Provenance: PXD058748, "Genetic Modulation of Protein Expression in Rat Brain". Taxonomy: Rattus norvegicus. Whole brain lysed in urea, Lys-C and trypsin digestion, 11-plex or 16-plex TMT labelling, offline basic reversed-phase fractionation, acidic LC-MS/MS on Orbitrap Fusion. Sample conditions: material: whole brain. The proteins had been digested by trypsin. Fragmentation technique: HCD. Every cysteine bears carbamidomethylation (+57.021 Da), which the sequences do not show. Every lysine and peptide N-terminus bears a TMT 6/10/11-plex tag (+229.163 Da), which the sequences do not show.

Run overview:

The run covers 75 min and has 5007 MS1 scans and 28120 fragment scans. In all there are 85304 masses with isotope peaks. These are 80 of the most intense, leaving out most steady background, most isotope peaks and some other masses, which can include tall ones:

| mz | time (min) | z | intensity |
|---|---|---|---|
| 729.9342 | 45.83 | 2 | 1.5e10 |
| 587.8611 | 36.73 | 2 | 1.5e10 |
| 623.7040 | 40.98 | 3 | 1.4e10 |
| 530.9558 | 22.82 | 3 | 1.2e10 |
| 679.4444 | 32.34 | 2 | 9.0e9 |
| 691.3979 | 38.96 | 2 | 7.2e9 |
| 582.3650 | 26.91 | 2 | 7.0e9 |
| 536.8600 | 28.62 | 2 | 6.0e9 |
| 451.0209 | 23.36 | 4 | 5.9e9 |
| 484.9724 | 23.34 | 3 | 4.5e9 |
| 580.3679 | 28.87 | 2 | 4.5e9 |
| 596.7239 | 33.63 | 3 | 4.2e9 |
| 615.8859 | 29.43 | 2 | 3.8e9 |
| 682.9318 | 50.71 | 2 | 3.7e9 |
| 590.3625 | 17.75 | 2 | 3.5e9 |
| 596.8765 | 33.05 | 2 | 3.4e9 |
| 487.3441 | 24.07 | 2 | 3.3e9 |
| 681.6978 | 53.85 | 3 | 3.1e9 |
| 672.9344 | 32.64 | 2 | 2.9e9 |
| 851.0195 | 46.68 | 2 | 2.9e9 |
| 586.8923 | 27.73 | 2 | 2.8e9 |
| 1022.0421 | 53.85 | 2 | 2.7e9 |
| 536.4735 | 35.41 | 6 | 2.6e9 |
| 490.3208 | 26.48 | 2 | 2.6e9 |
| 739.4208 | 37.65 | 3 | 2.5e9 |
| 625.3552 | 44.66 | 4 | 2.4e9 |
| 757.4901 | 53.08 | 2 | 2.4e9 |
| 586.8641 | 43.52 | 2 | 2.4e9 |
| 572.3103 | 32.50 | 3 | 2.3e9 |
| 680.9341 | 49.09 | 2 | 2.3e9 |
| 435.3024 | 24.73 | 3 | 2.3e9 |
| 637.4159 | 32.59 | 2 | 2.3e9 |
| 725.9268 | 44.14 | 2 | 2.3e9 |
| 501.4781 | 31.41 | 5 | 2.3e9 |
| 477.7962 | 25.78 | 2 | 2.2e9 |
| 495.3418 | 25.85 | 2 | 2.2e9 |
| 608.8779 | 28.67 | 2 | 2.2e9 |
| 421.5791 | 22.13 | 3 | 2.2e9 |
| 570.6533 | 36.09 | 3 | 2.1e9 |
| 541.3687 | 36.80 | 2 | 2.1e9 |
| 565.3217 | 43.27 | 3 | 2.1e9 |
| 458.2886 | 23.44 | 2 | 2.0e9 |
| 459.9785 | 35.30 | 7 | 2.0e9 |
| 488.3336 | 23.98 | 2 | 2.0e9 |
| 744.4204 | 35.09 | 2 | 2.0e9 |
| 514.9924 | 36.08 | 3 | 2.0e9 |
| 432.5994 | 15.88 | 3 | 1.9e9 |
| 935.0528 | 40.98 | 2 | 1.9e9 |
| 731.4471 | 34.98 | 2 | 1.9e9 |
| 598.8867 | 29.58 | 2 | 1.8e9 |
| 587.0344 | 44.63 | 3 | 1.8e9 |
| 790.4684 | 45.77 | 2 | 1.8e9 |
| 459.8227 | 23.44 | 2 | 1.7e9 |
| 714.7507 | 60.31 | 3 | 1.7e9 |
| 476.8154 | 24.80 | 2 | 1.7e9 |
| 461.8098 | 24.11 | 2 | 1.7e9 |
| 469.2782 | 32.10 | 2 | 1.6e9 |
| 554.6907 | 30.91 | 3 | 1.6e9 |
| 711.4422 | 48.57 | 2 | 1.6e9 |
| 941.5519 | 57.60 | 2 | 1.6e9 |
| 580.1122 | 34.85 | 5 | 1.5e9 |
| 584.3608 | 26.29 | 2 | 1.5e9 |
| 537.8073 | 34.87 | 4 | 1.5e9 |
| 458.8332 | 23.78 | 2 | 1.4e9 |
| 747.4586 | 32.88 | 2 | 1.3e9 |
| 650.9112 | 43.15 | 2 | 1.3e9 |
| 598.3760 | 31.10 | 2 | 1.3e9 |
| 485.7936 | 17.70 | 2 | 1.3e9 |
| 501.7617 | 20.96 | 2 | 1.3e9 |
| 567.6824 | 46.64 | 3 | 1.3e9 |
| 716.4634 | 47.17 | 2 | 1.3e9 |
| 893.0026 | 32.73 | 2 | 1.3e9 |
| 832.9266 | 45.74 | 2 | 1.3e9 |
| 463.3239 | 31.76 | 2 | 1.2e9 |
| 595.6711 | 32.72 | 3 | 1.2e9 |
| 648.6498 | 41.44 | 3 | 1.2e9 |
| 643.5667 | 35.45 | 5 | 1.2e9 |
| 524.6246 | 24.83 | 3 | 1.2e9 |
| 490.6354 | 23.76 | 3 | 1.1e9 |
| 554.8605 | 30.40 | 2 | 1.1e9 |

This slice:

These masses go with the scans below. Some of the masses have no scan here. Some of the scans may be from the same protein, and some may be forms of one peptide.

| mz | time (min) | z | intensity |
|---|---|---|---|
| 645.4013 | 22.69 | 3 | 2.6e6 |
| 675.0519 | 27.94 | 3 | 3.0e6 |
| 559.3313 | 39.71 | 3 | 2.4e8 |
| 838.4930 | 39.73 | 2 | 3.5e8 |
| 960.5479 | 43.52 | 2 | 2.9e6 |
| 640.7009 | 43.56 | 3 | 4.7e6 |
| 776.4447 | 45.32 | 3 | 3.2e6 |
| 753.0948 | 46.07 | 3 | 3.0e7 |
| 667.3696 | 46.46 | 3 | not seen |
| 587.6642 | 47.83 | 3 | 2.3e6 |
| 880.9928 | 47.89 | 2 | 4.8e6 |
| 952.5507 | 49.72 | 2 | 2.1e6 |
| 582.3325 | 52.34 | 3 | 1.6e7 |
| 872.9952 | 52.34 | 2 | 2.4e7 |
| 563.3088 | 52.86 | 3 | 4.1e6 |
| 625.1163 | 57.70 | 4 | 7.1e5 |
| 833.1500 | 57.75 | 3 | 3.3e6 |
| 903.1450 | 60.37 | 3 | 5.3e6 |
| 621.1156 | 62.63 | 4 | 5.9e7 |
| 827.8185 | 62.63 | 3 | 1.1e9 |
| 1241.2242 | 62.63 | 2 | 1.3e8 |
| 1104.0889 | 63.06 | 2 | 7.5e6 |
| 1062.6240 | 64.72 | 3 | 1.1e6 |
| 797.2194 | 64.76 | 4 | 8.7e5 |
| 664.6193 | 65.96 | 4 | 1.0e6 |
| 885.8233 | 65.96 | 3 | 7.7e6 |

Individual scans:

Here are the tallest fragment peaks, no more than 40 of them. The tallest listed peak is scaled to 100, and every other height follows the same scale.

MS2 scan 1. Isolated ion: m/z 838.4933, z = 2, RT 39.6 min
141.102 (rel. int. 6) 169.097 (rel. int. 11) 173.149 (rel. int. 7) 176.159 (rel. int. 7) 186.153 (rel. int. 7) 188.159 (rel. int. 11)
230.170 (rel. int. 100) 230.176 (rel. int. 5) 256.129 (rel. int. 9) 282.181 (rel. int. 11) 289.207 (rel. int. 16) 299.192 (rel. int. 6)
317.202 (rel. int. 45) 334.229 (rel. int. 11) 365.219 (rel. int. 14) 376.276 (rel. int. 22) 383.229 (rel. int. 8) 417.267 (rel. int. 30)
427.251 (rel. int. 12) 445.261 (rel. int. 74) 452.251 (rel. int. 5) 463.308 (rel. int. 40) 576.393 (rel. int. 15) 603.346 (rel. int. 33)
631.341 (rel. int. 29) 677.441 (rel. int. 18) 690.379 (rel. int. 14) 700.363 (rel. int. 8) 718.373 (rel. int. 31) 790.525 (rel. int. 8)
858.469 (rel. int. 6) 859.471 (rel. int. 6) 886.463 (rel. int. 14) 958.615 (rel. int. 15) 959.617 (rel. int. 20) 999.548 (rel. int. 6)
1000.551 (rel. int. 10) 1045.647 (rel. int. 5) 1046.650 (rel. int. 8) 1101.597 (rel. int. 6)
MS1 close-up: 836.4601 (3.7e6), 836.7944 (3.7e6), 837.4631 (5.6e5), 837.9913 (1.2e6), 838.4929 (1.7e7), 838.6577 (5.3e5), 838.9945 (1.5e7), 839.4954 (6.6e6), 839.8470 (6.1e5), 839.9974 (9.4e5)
Possible peptides:
- SQWSPALTISK | confident, 99%
Explained peaks: y(1) (376.276); y(2) (463.308); y(3) (576.393); y(4) (677.441); y(5) (790.525); y(7) (958.615); y(8) (1045.647); b(1) (317.202); b(2) (445.261); b(3) (631.341); b(4) (718.373); b(6) (886.463); b(7) (999.548); b(2)-18 (427.251); b(4)-18 (700.363); a(1) (289.207); a(2) (417.267); a(3) (603.346); a(4) (690.379); a(6) (858.469); int PA-28 (141.102); int PA (169.097); int SPA (256.129); int PAL (282.181); int PALT (383.229); whole tag (230.170); a(6)+i (859.471)

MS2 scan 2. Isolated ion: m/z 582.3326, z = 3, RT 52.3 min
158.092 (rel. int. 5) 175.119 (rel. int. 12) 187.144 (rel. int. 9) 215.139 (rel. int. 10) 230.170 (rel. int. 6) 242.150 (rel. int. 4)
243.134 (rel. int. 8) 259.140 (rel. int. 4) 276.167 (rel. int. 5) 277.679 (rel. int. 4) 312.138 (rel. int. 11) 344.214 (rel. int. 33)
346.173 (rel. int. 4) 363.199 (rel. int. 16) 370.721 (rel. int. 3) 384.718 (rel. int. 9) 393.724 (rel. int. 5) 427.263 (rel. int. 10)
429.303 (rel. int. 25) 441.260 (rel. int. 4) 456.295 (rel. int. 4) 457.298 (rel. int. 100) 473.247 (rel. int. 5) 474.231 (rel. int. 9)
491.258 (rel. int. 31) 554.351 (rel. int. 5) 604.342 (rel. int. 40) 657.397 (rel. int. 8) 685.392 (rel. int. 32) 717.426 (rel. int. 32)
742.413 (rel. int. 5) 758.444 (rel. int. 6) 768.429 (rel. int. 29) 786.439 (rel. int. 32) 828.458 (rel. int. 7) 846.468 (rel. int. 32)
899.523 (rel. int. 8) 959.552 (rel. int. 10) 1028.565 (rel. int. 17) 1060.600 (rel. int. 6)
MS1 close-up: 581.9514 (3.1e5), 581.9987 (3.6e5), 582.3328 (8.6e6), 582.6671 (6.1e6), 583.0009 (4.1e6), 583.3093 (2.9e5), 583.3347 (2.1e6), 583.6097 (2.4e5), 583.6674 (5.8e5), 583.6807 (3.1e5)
Possible peptides:
- NIPMTLELLQSTR | confident, 99%
Explained peaks: y(1) (175.119); y(2) (276.167); y(3) (363.199); y(4) (491.258); y(5) (604.342); y(6) (717.426); y(7) (846.468); y(8) (959.552); y(9) (1060.600); b(1) (344.214); b(2) (457.298); b(3) (554.351); b(4) (685.392); b(5) (786.439); b(6) (899.523); b(7) (1028.565); y(1)-17 (158.092); y(2)-17 (259.140); y(3)-17 (346.173); y(4)-18 (473.247); y(4)-17 (474.231); y(7)-18 (828.458); b(5)-18 (768.429); a(2) (429.303); a(4) (657.397); a(5) (758.444); int TL-28 (187.144); int TL (215.139); int LQ (242.150); int LE (243.134); whole tag (230.170)

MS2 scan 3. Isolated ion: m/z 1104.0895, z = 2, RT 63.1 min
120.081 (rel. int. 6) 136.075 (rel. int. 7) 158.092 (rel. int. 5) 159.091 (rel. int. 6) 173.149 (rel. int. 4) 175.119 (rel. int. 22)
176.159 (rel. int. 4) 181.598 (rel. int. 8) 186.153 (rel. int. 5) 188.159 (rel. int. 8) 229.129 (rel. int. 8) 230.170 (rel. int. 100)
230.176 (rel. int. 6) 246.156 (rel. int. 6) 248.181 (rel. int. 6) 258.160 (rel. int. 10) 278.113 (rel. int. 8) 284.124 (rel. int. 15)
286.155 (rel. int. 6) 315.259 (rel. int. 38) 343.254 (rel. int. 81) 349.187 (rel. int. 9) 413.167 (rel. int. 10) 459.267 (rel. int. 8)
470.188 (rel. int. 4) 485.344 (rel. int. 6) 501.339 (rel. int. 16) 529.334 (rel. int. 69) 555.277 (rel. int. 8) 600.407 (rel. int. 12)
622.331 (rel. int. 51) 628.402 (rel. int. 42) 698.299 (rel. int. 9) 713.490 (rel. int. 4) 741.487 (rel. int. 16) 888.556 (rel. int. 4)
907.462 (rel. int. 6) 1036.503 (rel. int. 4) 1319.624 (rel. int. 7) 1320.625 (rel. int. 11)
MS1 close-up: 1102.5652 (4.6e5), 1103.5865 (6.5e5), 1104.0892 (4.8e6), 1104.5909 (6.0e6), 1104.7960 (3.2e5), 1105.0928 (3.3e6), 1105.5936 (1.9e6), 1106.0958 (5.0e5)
Possible peptides:
- LWVIFPGEEGLDYGGVAR | confident, 99%
Explained peaks: y(1) (175.119); y(2) (246.156); y(5) (459.267); y(6) (622.331); y(9) (907.462); y(10) (1036.503); y(13) (1319.624); b(1) (343.254); b(2) (529.334); b(3) (628.402); b(4) (741.487); b(5) (888.556); y(1)-17 (158.092); y(2)-17 (229.129); a(1) (315.259); a(2) (501.339); a(3) (600.407); a(4) (713.490); int WV-28 (258.160); int YGG (278.113); int PGE (284.124); int WV (286.155); int PGEE (413.167); int PGEEG (470.188); Imm-F (120.081); Imm-Y (136.075); Imm-W (159.091); whole tag (230.170)

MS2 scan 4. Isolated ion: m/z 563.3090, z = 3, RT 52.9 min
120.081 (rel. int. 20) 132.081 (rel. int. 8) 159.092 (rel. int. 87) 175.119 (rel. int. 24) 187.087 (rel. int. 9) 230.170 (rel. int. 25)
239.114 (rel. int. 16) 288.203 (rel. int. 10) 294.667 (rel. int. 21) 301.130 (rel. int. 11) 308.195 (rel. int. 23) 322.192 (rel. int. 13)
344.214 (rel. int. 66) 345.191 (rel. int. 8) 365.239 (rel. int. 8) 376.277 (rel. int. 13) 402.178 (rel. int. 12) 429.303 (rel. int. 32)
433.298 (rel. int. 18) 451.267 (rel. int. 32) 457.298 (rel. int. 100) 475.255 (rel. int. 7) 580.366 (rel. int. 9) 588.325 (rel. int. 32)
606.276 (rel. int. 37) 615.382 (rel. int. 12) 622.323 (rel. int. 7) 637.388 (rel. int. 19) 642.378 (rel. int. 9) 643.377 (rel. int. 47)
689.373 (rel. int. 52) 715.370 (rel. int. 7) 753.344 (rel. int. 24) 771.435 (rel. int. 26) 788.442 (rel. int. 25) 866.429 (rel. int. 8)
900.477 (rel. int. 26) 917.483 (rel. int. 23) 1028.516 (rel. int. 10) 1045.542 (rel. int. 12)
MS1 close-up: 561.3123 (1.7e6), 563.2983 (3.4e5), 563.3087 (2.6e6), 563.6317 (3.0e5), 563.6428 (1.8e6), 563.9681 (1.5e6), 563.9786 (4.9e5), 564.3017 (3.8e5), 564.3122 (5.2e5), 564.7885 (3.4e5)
Possible peptides:
- NLWQEVTHYLR | confident, 99%
Explained peaks: y(1) (175.119); y(2) (288.203); y(3) (451.267); y(4) (588.325); y(4)^2 (294.667); y(5) (689.373); y(5)^2 (345.191); y(6) (788.442); y(7) (917.483); y(8) (1045.542); b(1) (344.214); b(2) (457.298); b(3) (643.377); b(4) (771.435); b(5) (900.477); y(8)-17 (1028.516); a(2) (429.303); a(3) (615.382); int TH (239.114); int HY (301.130); int THY (402.178); Imm-W (159.092); whole tag (230.170)

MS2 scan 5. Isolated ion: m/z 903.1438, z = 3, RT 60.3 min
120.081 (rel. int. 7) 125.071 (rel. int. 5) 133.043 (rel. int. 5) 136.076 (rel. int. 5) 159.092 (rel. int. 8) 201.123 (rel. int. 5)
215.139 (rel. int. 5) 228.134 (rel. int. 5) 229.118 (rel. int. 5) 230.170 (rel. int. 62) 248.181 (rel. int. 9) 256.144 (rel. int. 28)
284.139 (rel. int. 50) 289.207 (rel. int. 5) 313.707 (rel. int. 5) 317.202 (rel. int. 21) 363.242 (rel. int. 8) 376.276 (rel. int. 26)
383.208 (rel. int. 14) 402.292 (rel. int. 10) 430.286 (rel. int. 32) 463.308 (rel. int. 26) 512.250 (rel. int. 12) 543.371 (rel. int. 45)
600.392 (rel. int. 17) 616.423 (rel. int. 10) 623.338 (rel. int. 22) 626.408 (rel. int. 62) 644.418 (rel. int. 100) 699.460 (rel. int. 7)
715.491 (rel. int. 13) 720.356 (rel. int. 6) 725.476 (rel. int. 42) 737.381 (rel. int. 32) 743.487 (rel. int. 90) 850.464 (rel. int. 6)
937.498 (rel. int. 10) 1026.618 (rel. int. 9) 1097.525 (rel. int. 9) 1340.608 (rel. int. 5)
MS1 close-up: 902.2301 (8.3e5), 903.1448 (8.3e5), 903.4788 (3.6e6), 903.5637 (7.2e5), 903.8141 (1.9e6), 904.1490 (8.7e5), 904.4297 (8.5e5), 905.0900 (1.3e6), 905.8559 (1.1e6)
Possible peptides:
- SILTVPWVELGGECSINCSK | confident, 99%
Explained peaks: y(1) (376.276); y(2) (463.308); y(3) (623.338); y(4) (737.381); y(5) (850.464); y(6) (937.498); y(7) (1097.525); y(10) (1340.608); b(1) (317.202); b(2) (430.286); b(3) (543.371); b(4) (644.418); b(5) (743.487); b(7) (1026.618); y(4)-17 (720.356); b(4)-18 (626.408); b(5)-18 (725.476); a(1) (289.207); a(2) (402.292); a(4) (616.423); a(5) (715.491); int TV (201.123); int LT (215.139); int IN (228.134); int VE (229.118); int PW-28 (256.144); int PW (284.139); int VPW (383.208); int PWVE (512.250); Imm-C(cam) (133.043); Imm-W (159.092); whole tag (230.170)

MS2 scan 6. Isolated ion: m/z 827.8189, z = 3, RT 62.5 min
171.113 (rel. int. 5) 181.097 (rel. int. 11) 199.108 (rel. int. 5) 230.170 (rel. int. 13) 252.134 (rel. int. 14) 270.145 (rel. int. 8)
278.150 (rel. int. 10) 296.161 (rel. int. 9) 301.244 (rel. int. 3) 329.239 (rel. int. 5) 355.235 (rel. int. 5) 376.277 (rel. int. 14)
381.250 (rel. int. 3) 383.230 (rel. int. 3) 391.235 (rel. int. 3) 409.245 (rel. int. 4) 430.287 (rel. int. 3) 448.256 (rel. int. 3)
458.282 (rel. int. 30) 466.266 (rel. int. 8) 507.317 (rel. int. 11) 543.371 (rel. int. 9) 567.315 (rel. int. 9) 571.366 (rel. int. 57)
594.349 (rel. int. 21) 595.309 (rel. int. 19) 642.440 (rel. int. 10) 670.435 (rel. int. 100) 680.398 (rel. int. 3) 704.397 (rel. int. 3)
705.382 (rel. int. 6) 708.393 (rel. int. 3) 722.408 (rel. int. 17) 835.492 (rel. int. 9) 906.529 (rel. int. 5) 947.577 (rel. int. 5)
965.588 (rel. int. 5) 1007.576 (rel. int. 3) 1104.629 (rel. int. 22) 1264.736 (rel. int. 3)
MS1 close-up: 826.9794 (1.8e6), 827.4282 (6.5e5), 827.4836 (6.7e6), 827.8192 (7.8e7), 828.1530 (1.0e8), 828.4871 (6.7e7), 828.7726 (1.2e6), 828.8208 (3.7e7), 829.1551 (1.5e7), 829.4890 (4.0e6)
Possible peptides:
- VELVPPTLGEIPTAIQSMK | confident, 99%
Explained peaks: y(1) (376.277); y(2) (507.317); y(3) (594.349); y(4) (722.408); y(5) (835.492); y(6) (906.529); y(7) (1007.576); y(8) (1104.629); b(1) (329.239); b(2) (458.282); b(3) (571.366); b(4) (670.435); b(7) (965.588); b(10) (1264.736); y(4)-18 (704.397); y(4)-17 (705.382); y(5)-18^2 (409.245); b(7)-18 (947.577); a(1) (301.244); a(2) (430.287); a(3) (543.371); a(4) (642.440); int LG (171.113); int PT-18 (181.097); int PT (199.108); int PTA-18 (252.134); int PTA (270.145); int PPT-18 (278.150); int PPT (296.161); int IPTA (383.230); int PPTLG (466.266); int PPTLGE (595.309); whole tag (230.170)

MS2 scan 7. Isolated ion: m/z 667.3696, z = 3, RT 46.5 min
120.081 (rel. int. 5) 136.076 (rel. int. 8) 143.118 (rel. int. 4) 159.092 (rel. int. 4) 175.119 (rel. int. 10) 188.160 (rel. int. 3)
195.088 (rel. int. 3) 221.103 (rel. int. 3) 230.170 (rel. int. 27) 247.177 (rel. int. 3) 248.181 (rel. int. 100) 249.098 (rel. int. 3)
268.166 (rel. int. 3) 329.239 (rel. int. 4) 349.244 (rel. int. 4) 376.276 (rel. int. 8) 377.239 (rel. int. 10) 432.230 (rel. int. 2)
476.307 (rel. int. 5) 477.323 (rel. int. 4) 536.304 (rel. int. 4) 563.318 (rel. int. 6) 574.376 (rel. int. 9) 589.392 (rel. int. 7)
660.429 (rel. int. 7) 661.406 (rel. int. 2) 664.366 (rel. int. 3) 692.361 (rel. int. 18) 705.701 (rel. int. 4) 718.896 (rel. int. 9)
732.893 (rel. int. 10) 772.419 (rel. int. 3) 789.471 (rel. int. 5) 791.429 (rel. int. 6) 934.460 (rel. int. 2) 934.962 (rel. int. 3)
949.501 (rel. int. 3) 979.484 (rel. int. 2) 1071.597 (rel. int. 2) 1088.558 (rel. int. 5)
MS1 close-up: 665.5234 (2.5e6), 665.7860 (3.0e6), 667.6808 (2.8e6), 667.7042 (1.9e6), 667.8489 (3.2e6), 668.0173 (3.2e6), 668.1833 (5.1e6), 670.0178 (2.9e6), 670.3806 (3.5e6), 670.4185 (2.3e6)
Possible peptides:
- VFLAECYNLSPTK | confident, 99%
Explained peaks: y(1) (376.276); y(2) (477.323); y(3) (574.376); y(4) (661.406); b(1) (329.239); b(2) (476.307); b(3) (589.392); b(4) (660.429); b(5) (789.471); b(6) (949.501); Imm-F (120.081); Imm-Y (136.076); whole tag (230.170)

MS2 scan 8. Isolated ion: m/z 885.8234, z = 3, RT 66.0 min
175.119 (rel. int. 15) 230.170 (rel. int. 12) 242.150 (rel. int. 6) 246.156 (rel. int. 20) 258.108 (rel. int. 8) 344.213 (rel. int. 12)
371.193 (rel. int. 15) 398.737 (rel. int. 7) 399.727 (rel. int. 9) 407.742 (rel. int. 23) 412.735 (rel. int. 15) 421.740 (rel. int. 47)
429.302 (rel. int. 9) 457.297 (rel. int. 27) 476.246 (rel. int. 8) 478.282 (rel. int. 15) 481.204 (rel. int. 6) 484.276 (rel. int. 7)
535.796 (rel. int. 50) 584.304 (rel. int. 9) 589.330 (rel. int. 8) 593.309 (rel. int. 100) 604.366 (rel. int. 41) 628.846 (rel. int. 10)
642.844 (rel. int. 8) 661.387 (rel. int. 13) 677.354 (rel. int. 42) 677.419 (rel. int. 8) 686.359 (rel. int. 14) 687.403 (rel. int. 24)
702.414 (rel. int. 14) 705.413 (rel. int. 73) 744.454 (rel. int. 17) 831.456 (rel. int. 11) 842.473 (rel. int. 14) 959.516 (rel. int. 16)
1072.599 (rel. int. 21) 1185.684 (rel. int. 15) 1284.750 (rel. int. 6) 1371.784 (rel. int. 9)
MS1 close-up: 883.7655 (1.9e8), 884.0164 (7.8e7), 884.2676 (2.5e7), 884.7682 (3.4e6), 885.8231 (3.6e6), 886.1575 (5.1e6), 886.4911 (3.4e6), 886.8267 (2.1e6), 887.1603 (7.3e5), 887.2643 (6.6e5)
Possible peptides:
- NLFTHLDDVSVLLQEIITEAR | confident, 99%
Explained peaks: y(1) (175.119); y(2) (246.156); y(4) (476.246); y(5) (589.330); y(6) (702.414); y(7) (831.456); y(8) (959.516); y(9) (1072.599); y(10) (1185.684); y(11) (1284.750); y(12) (1371.784); b(1) (344.213); b(2) (457.297); b(3) (604.366); b(4) (705.413); b(5) (842.473); b(5)^2 (421.740); b(6)^2 (478.282); b(7)^2 (535.796); b(8)^2 (593.309); b(9)^2 (642.844); b(10)^2 (686.359); b(4)-18 (687.403); b(5)-18^2 (412.735); b(8)-18^2 (584.304); b(10)-18^2 (677.354); a(2) (429.302); a(4) (677.419); int LQ (242.150); int QE (258.108); int LQE (371.193); int HLDD (481.204); int LLQE (484.276); whole tag (230.170)

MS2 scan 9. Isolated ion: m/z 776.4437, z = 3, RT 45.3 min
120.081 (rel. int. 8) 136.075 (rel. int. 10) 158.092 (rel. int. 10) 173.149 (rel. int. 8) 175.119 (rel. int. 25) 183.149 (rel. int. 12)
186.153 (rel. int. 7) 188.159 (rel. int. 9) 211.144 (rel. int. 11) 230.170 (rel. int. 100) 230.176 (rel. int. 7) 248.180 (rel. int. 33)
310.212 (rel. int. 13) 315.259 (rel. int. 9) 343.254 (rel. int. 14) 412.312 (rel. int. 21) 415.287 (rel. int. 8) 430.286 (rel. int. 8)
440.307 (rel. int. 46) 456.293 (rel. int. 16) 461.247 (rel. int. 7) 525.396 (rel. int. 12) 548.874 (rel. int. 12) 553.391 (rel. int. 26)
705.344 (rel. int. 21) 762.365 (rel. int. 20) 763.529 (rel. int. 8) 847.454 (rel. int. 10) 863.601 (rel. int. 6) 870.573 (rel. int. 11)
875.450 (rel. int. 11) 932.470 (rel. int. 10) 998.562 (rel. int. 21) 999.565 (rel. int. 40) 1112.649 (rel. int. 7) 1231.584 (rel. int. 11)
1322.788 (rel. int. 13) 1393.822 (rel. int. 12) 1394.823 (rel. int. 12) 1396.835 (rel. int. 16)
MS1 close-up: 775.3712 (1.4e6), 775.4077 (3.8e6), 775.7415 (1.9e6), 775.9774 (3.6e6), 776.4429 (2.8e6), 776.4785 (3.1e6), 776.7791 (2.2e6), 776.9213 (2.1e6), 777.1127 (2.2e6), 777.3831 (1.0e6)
Possible peptides:
- LSCDGLGPSDLLGKPLAR | confident, 99%
Explained peaks: y(1) (175.119); y(4) (456.293); y(6) (870.573); y(8)^2 (548.874); b(1) (343.254); b(2) (430.286); b(4) (705.344); b(5) (762.365); b(6) (875.450); b(7) (932.470); b(10) (1231.584); y(1)-17 (158.092); a(1) (315.259); a(6) (847.454); whole tag (230.170)

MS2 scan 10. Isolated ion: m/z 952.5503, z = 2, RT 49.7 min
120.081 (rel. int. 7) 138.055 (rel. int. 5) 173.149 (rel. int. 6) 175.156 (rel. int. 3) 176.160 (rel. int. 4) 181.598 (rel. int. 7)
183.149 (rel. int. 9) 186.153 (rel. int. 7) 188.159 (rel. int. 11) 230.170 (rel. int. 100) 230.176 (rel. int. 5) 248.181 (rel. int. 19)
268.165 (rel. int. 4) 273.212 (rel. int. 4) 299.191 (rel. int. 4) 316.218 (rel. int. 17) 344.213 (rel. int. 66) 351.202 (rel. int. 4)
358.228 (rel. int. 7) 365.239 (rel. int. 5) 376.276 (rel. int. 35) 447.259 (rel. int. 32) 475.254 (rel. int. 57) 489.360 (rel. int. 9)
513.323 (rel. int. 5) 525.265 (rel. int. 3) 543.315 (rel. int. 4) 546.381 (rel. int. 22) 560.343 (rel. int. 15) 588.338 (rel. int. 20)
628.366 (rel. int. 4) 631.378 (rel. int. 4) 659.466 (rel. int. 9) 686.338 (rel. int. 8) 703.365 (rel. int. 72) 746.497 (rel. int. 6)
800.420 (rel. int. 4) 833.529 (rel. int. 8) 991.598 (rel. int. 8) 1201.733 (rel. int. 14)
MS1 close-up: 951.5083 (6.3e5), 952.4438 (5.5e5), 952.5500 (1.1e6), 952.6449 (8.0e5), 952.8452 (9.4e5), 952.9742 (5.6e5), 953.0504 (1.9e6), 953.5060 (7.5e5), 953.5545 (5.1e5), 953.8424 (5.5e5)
Possible peptides:
- NMIDPLGTSSLGLK | confident, 99%
Explained peaks: y(1) (376.276); y(2) (489.360); y(3) (546.381); y(4) (659.466); y(5) (746.497); y(6) (833.529); y(8) (991.598); y(10) (1201.733); b(1) (344.213); b(2) (475.254); b(3) (588.338); b(4) (703.365); b(5) (800.420); b(4)-17 (686.338); a(1) (316.218); a(2) (447.259); a(3) (560.343); int PLG (268.165); whole tag (230.170)

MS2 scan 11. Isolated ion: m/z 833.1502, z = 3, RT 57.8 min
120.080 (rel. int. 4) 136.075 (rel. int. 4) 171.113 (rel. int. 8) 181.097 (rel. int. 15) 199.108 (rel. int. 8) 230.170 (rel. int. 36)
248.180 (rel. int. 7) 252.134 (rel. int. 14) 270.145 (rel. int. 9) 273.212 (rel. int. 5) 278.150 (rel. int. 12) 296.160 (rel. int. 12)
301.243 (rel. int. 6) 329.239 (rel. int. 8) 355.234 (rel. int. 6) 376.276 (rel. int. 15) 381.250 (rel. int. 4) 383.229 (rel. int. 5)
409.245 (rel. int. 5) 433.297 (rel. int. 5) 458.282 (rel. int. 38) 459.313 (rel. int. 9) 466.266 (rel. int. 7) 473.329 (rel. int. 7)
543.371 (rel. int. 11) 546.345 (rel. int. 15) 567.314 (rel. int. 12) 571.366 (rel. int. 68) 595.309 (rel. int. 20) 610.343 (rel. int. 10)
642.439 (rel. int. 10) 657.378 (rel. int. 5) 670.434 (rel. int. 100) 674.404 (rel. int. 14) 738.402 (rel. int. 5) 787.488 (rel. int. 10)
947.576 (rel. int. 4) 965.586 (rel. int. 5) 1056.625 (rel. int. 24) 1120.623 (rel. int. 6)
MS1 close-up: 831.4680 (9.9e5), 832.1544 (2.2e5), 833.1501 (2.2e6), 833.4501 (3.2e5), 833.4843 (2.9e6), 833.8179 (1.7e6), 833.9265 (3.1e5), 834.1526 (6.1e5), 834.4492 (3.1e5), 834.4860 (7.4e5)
Against scan 6, this peptide measures about 15.99 Da heavier. Recurring here: that scan's b(1), b(2), b(3), b(4), b(7) and y(1). Shifted by that mass: scan 6's y(3) to 610.343, y(4) to 738.402, y(8) to 1120.623.
Possible peptides:
- VELVPPTLGEIPTAIQSM(ox)K | confident, 99%
Explained peaks: y(1) (376.276); y(3) (610.343); y(4) (738.402); y(8) (1120.623); b(1) (329.239); b(2) (458.282); b(3) (571.366); b(4) (670.434); b(7) (965.586); y(2)-64 (459.313); y(3)-64 (546.345); y(4)-64 (674.404); y(5)-64 (787.488); y(8)-64 (1056.625); b(7)-18 (947.576); a(1) (301.243); a(3) (543.371); a(4) (642.439); int LG (171.113); int PT-18 (181.097); int PT (199.108); int PTA-18 (252.134); int PTA (270.145); int PPT-18 (278.150); int PPT (296.160); int IPTA (383.229); int PPTL (409.245); int PPTLG (466.266); int PPTLGE (595.309); whole tag (230.170)

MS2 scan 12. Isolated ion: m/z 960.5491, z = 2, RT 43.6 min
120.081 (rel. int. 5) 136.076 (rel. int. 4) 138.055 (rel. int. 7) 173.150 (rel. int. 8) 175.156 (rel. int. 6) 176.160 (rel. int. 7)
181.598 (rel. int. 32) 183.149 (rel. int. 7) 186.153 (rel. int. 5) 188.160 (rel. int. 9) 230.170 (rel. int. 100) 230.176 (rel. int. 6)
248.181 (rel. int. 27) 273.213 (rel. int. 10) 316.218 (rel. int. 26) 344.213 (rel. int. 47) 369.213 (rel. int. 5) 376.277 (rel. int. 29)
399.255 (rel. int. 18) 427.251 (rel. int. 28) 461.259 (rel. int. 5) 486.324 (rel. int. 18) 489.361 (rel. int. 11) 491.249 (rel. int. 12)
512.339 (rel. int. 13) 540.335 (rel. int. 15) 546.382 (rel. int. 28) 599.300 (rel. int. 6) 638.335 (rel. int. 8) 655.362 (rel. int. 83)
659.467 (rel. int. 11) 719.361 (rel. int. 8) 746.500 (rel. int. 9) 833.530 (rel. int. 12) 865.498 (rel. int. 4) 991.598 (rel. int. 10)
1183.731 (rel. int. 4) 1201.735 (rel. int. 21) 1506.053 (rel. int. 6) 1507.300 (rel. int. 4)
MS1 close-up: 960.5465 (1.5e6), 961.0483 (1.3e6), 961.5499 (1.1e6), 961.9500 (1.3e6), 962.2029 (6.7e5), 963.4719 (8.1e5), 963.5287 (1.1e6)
Against scan 10, the neutral mass is about 16.00 Da heavier. The peaks in common include that scan's y(1), y(2), y(3), y(4), y(5), y(6), y(8) and y(10). Moved by the same mass: that scan's b(2) to 491.249, b(4) to 719.361.
Possible peptides:
- NM(ox)IDPLGTSSLGLK | confident, 99%
Explained peaks: y(1) (376.277); y(2) (489.361); y(3) (546.382); y(4) (659.467); y(5) (746.500); y(6) (833.530); y(8) (991.598); y(10) (1201.735); b(1) (344.213); b(2) (491.249); b(4) (719.361); y(10)-18 (1183.731); b(2)-64 (427.251); b(3)-64 (540.335); b(4)-64 (655.362); b(6)-64 (865.498); a(1) (316.218); int PLGT (369.213); whole tag (230.170)

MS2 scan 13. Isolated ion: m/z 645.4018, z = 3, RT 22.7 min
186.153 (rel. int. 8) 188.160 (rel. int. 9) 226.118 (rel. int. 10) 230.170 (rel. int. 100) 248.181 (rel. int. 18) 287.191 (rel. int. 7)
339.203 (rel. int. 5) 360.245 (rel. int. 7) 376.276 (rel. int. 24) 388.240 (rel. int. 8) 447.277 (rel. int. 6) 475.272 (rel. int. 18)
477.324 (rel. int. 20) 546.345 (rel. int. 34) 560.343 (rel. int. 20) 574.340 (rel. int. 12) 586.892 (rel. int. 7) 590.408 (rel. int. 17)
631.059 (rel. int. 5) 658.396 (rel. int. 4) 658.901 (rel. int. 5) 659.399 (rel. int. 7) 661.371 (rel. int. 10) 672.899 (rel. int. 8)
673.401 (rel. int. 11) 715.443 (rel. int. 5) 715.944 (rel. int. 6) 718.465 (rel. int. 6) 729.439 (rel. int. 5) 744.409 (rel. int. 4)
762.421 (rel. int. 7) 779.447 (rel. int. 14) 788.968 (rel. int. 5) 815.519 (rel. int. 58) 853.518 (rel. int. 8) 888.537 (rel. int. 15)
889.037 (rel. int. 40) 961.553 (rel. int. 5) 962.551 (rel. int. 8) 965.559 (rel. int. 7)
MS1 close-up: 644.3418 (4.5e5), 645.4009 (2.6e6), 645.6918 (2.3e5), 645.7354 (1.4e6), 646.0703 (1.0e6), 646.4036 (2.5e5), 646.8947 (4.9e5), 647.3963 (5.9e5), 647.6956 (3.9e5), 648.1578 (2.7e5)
Possible peptides:
- GTSVSTKPQLTK | confident, 99%
Explained peaks: y(1) (376.276); y(2) (477.324); y(3) (590.408); y(4) (718.465); y(5) (815.519); y(6)^2 (586.892); b(1) (287.191); b(2) (388.240); b(3) (475.272); b(4) (574.340); b(5) (661.371); b(6) (762.421); b(7)^2 (560.343); b(9)^2 (672.899); b(10)^2 (729.439); b(6)-18 (744.409); a(2) (360.245); a(3) (447.277); a(4) (546.345); int PQ (226.118); int PQL (339.203); whole tag (230.170); b(9)^2+i (673.401)

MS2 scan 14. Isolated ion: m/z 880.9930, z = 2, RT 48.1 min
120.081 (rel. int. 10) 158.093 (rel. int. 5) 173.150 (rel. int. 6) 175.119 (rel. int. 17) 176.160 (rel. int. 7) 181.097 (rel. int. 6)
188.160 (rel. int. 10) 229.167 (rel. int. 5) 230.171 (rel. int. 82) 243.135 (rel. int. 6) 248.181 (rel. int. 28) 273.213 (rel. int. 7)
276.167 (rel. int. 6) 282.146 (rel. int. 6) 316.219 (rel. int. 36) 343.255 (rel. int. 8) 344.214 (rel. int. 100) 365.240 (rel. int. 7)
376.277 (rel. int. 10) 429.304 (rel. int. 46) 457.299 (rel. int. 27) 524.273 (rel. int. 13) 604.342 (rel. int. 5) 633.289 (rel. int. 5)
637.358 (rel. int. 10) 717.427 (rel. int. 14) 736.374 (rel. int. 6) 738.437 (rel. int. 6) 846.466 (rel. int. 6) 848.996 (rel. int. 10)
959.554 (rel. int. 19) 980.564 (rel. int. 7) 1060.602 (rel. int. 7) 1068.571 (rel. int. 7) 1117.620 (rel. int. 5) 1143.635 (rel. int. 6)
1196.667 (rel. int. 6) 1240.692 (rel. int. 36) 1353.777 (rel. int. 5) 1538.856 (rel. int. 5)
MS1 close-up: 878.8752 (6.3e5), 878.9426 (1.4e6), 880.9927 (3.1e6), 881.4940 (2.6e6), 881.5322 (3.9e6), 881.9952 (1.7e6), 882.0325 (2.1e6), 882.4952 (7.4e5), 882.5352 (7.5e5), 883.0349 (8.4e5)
Compared with scan 2, the neutral mass is about 16.00 Da heavier. Shared peaks include scan 2's b(2), y(1), y(2), y(5), y(6), y(7), y(8) and y(9).
Possible peptides:
- NIPM(ox)TLELLQSTR | confident, 99%
Explained peaks: y(1) (175.119); y(2) (276.167); y(5) (604.342); y(6) (717.427); y(7) (846.466); y(8) (959.554); y(9) (1060.602); b(1) (344.214); b(2) (457.299); y(1)-17 (158.093); y(10)-64 (1143.635); y(11)-64 (1240.692); y(12)-64 (1353.777); b(5)-64 (738.437); b(7)-64 (980.564); a(1) (316.219); a(2) (429.304); parent-64^2 (848.996); int LE (243.135); whole tag (230.171)

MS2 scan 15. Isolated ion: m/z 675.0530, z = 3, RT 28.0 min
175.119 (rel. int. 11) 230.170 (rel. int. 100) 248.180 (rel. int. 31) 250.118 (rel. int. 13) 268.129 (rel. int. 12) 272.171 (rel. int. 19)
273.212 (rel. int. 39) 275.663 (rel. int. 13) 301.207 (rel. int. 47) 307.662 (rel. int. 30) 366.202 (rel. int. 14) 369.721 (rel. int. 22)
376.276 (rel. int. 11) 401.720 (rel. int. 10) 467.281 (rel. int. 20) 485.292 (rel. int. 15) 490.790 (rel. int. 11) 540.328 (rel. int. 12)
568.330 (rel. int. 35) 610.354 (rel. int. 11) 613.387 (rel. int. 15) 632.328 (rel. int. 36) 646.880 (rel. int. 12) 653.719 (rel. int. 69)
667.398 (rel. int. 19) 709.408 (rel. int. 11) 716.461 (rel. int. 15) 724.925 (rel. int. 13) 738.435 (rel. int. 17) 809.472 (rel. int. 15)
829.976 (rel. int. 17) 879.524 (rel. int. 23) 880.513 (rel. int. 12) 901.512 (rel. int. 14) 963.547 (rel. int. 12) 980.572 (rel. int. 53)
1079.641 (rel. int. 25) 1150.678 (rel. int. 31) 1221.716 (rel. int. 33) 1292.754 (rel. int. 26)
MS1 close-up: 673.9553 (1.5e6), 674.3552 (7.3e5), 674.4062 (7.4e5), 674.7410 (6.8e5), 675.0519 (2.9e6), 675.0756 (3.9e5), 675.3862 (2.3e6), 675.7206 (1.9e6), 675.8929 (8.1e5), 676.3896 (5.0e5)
Possible peptides:
- APSM(ox)VAAAVTYSKPR | confident, 99%
Explained peaks: y(1) (175.119); y(2) (272.171); y(4) (716.461); y(5) (879.524); y(6) (980.572); y(6)^2 (490.790); y(7) (1079.641); y(7)^2 (540.328); y(8) (1150.678); y(9) (1221.716); y(10) (1292.754); y(10)^2 (646.880); b(1) (301.207); b(3) (485.292); b(4) (632.328); y(6)-17 (963.547); b(3)-18 (467.281); b(4)-64 (568.330); b(5)-64 (667.398); b(6)-64 (738.435); b(7)-64 (809.472); b(8)-64 (880.513); a(1) (273.212); parent-64^3 (653.719); int TYSK (709.408); whole tag (230.170)

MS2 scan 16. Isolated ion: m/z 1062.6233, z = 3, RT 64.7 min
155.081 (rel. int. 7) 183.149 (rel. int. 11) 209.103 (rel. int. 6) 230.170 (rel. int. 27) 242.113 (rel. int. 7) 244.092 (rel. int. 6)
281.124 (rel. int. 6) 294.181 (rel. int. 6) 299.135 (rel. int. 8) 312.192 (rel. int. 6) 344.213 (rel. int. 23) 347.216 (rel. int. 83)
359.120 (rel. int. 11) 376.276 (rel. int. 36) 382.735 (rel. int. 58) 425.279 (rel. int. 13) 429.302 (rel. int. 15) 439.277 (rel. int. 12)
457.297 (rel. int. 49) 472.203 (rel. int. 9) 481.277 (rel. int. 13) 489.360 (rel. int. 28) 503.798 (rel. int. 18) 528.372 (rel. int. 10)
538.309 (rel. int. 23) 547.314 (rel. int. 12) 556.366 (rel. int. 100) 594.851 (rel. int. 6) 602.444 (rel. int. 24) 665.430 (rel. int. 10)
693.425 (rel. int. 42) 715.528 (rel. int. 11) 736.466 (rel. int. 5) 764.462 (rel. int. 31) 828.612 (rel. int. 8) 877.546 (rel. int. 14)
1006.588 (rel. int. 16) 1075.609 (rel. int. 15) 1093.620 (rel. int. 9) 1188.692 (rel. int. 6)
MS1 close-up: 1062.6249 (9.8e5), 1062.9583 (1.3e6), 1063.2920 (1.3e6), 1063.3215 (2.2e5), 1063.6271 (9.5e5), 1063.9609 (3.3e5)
Possible peptides:
- NLVHAIESLPGSGPLTALDQDLLLLK | confident, 99%
Explained peaks: y(1) (376.276); y(2) (489.360); y(3) (602.444); y(4) (715.528); y(5) (828.612); b(1) (344.213); b(2) (457.297); b(3) (556.366); b(4) (693.425); b(4)^2 (347.216); b(5) (764.462); b(5)^2 (382.735); b(6) (877.546); b(6)^2 (439.277); b(7) (1006.588); b(7)^2 (503.798); b(8) (1093.620); b(8)^2 (547.314); b(8)-18 (1075.609); b(8)-18^2 (538.309); b(9)-18 (1188.692); b(9)-18^2 (594.851); a(2) (429.302); a(3) (528.372); a(4) (665.430); a(5) (736.466); int PG (155.081); int HA (209.103); int PGS (242.113); int DQ (244.092); int PLT-18 (294.181); int PGSG (299.135); int PLT (312.192); int DQD (359.120); int LDQD (472.203); whole tag (230.170)

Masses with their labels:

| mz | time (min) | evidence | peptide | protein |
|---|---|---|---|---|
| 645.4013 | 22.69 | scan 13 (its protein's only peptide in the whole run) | GTSVSTKPQLTK | Rfc4 (rests on one peptide) |
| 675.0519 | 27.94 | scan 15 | APSM(ox)VAAAVTYSKPR | Atp5mg |
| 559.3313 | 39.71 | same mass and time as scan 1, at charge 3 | SQWSPALTISK | Ube2d2 (or a close relative) |
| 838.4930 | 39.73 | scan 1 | SQWSPALTISK | Ube2d2 (or a close relative) |
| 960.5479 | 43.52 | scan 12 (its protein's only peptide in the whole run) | NM(ox)IDPLGTSSLGLK | Slc6a5 (rests on one peptide) |
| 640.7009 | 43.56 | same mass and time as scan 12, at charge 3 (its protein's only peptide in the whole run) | NM(ox)IDPLGTSSLGLK | Slc6a5 (rests on one peptide) |
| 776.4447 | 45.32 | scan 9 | LSCDGLGPSDLLGKPLAR | Pde2a |
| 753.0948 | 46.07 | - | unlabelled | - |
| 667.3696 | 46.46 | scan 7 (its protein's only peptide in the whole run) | VFLAECYNLSPTK | Ntrk3 (rests on one peptide) |
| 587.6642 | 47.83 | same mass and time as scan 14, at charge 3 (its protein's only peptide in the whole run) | NIPM(ox)TLELLQSTR | Tcea1 (rests on one peptide) |
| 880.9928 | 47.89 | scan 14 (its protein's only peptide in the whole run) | NIPM(ox)TLELLQSTR | Tcea1 (rests on one peptide) |
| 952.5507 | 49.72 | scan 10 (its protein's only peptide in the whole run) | NMIDPLGTSSLGLK | Slc6a5 (rests on one peptide) |
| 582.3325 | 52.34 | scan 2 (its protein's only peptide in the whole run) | NIPMTLELLQSTR | Tcea1 (rests on one peptide) |
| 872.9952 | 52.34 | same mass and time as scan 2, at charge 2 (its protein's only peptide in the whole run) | NIPMTLELLQSTR | Tcea1 (rests on one peptide) |
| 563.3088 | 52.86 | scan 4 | NLWQEVTHYLR | Osbpl10 |
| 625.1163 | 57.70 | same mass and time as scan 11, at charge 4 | VELVPPTLGEIPTAIQSM(ox)K | Atp5mg |
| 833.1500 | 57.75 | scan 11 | VELVPPTLGEIPTAIQSM(ox)K | Atp5mg |
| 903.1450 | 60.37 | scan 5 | SILTVPWVELGGECSINCSK | a variant or close relative of Osbpl10 |
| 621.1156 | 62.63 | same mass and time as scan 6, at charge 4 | VELVPPTLGEIPTAIQSMK | Atp5mg |
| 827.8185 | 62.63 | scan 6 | VELVPPTLGEIPTAIQSMK | Atp5mg |
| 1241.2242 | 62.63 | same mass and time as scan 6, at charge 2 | VELVPPTLGEIPTAIQSMK | Atp5mg |
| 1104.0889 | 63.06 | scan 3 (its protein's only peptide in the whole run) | LWVIFPGEEGLDYGGVAR | Itch (rests on one peptide) |
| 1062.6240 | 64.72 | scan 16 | NLVHAIESLPGSGPLTALDQDLLLLK | Osbpl10 |
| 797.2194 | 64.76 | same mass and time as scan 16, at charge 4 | NLVHAIESLPGSGPLTALDQDLLLLK | Osbpl10 |
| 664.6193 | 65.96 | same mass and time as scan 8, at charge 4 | NLFTHLDDVSVLLQEIITEAR | Pde2a |
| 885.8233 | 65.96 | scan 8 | NLFTHLDDVSVLLQEIITEAR | Pde2a |

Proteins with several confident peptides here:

- Scans 4, 5 and 16: 3 peptides of Oxysterol-binding protein (Osbpl10, F1LWM8) or of its close relatives.
- Scans 6, 11 and 15: 2 peptides of ATP synthase F(0) complex subunit g, mitochondrial (Atp5mg, Q6PDU7). These scans cover residues 12-26 and 36-54 of its 103 residues.
- Scans 8 and 9: 2 peptides of cGMP-dependent 3',5'-cyclic phosphodiesterase (Pde2a, Q01062). These scans cover residues 108-125 and 390-410 of its 928 residues.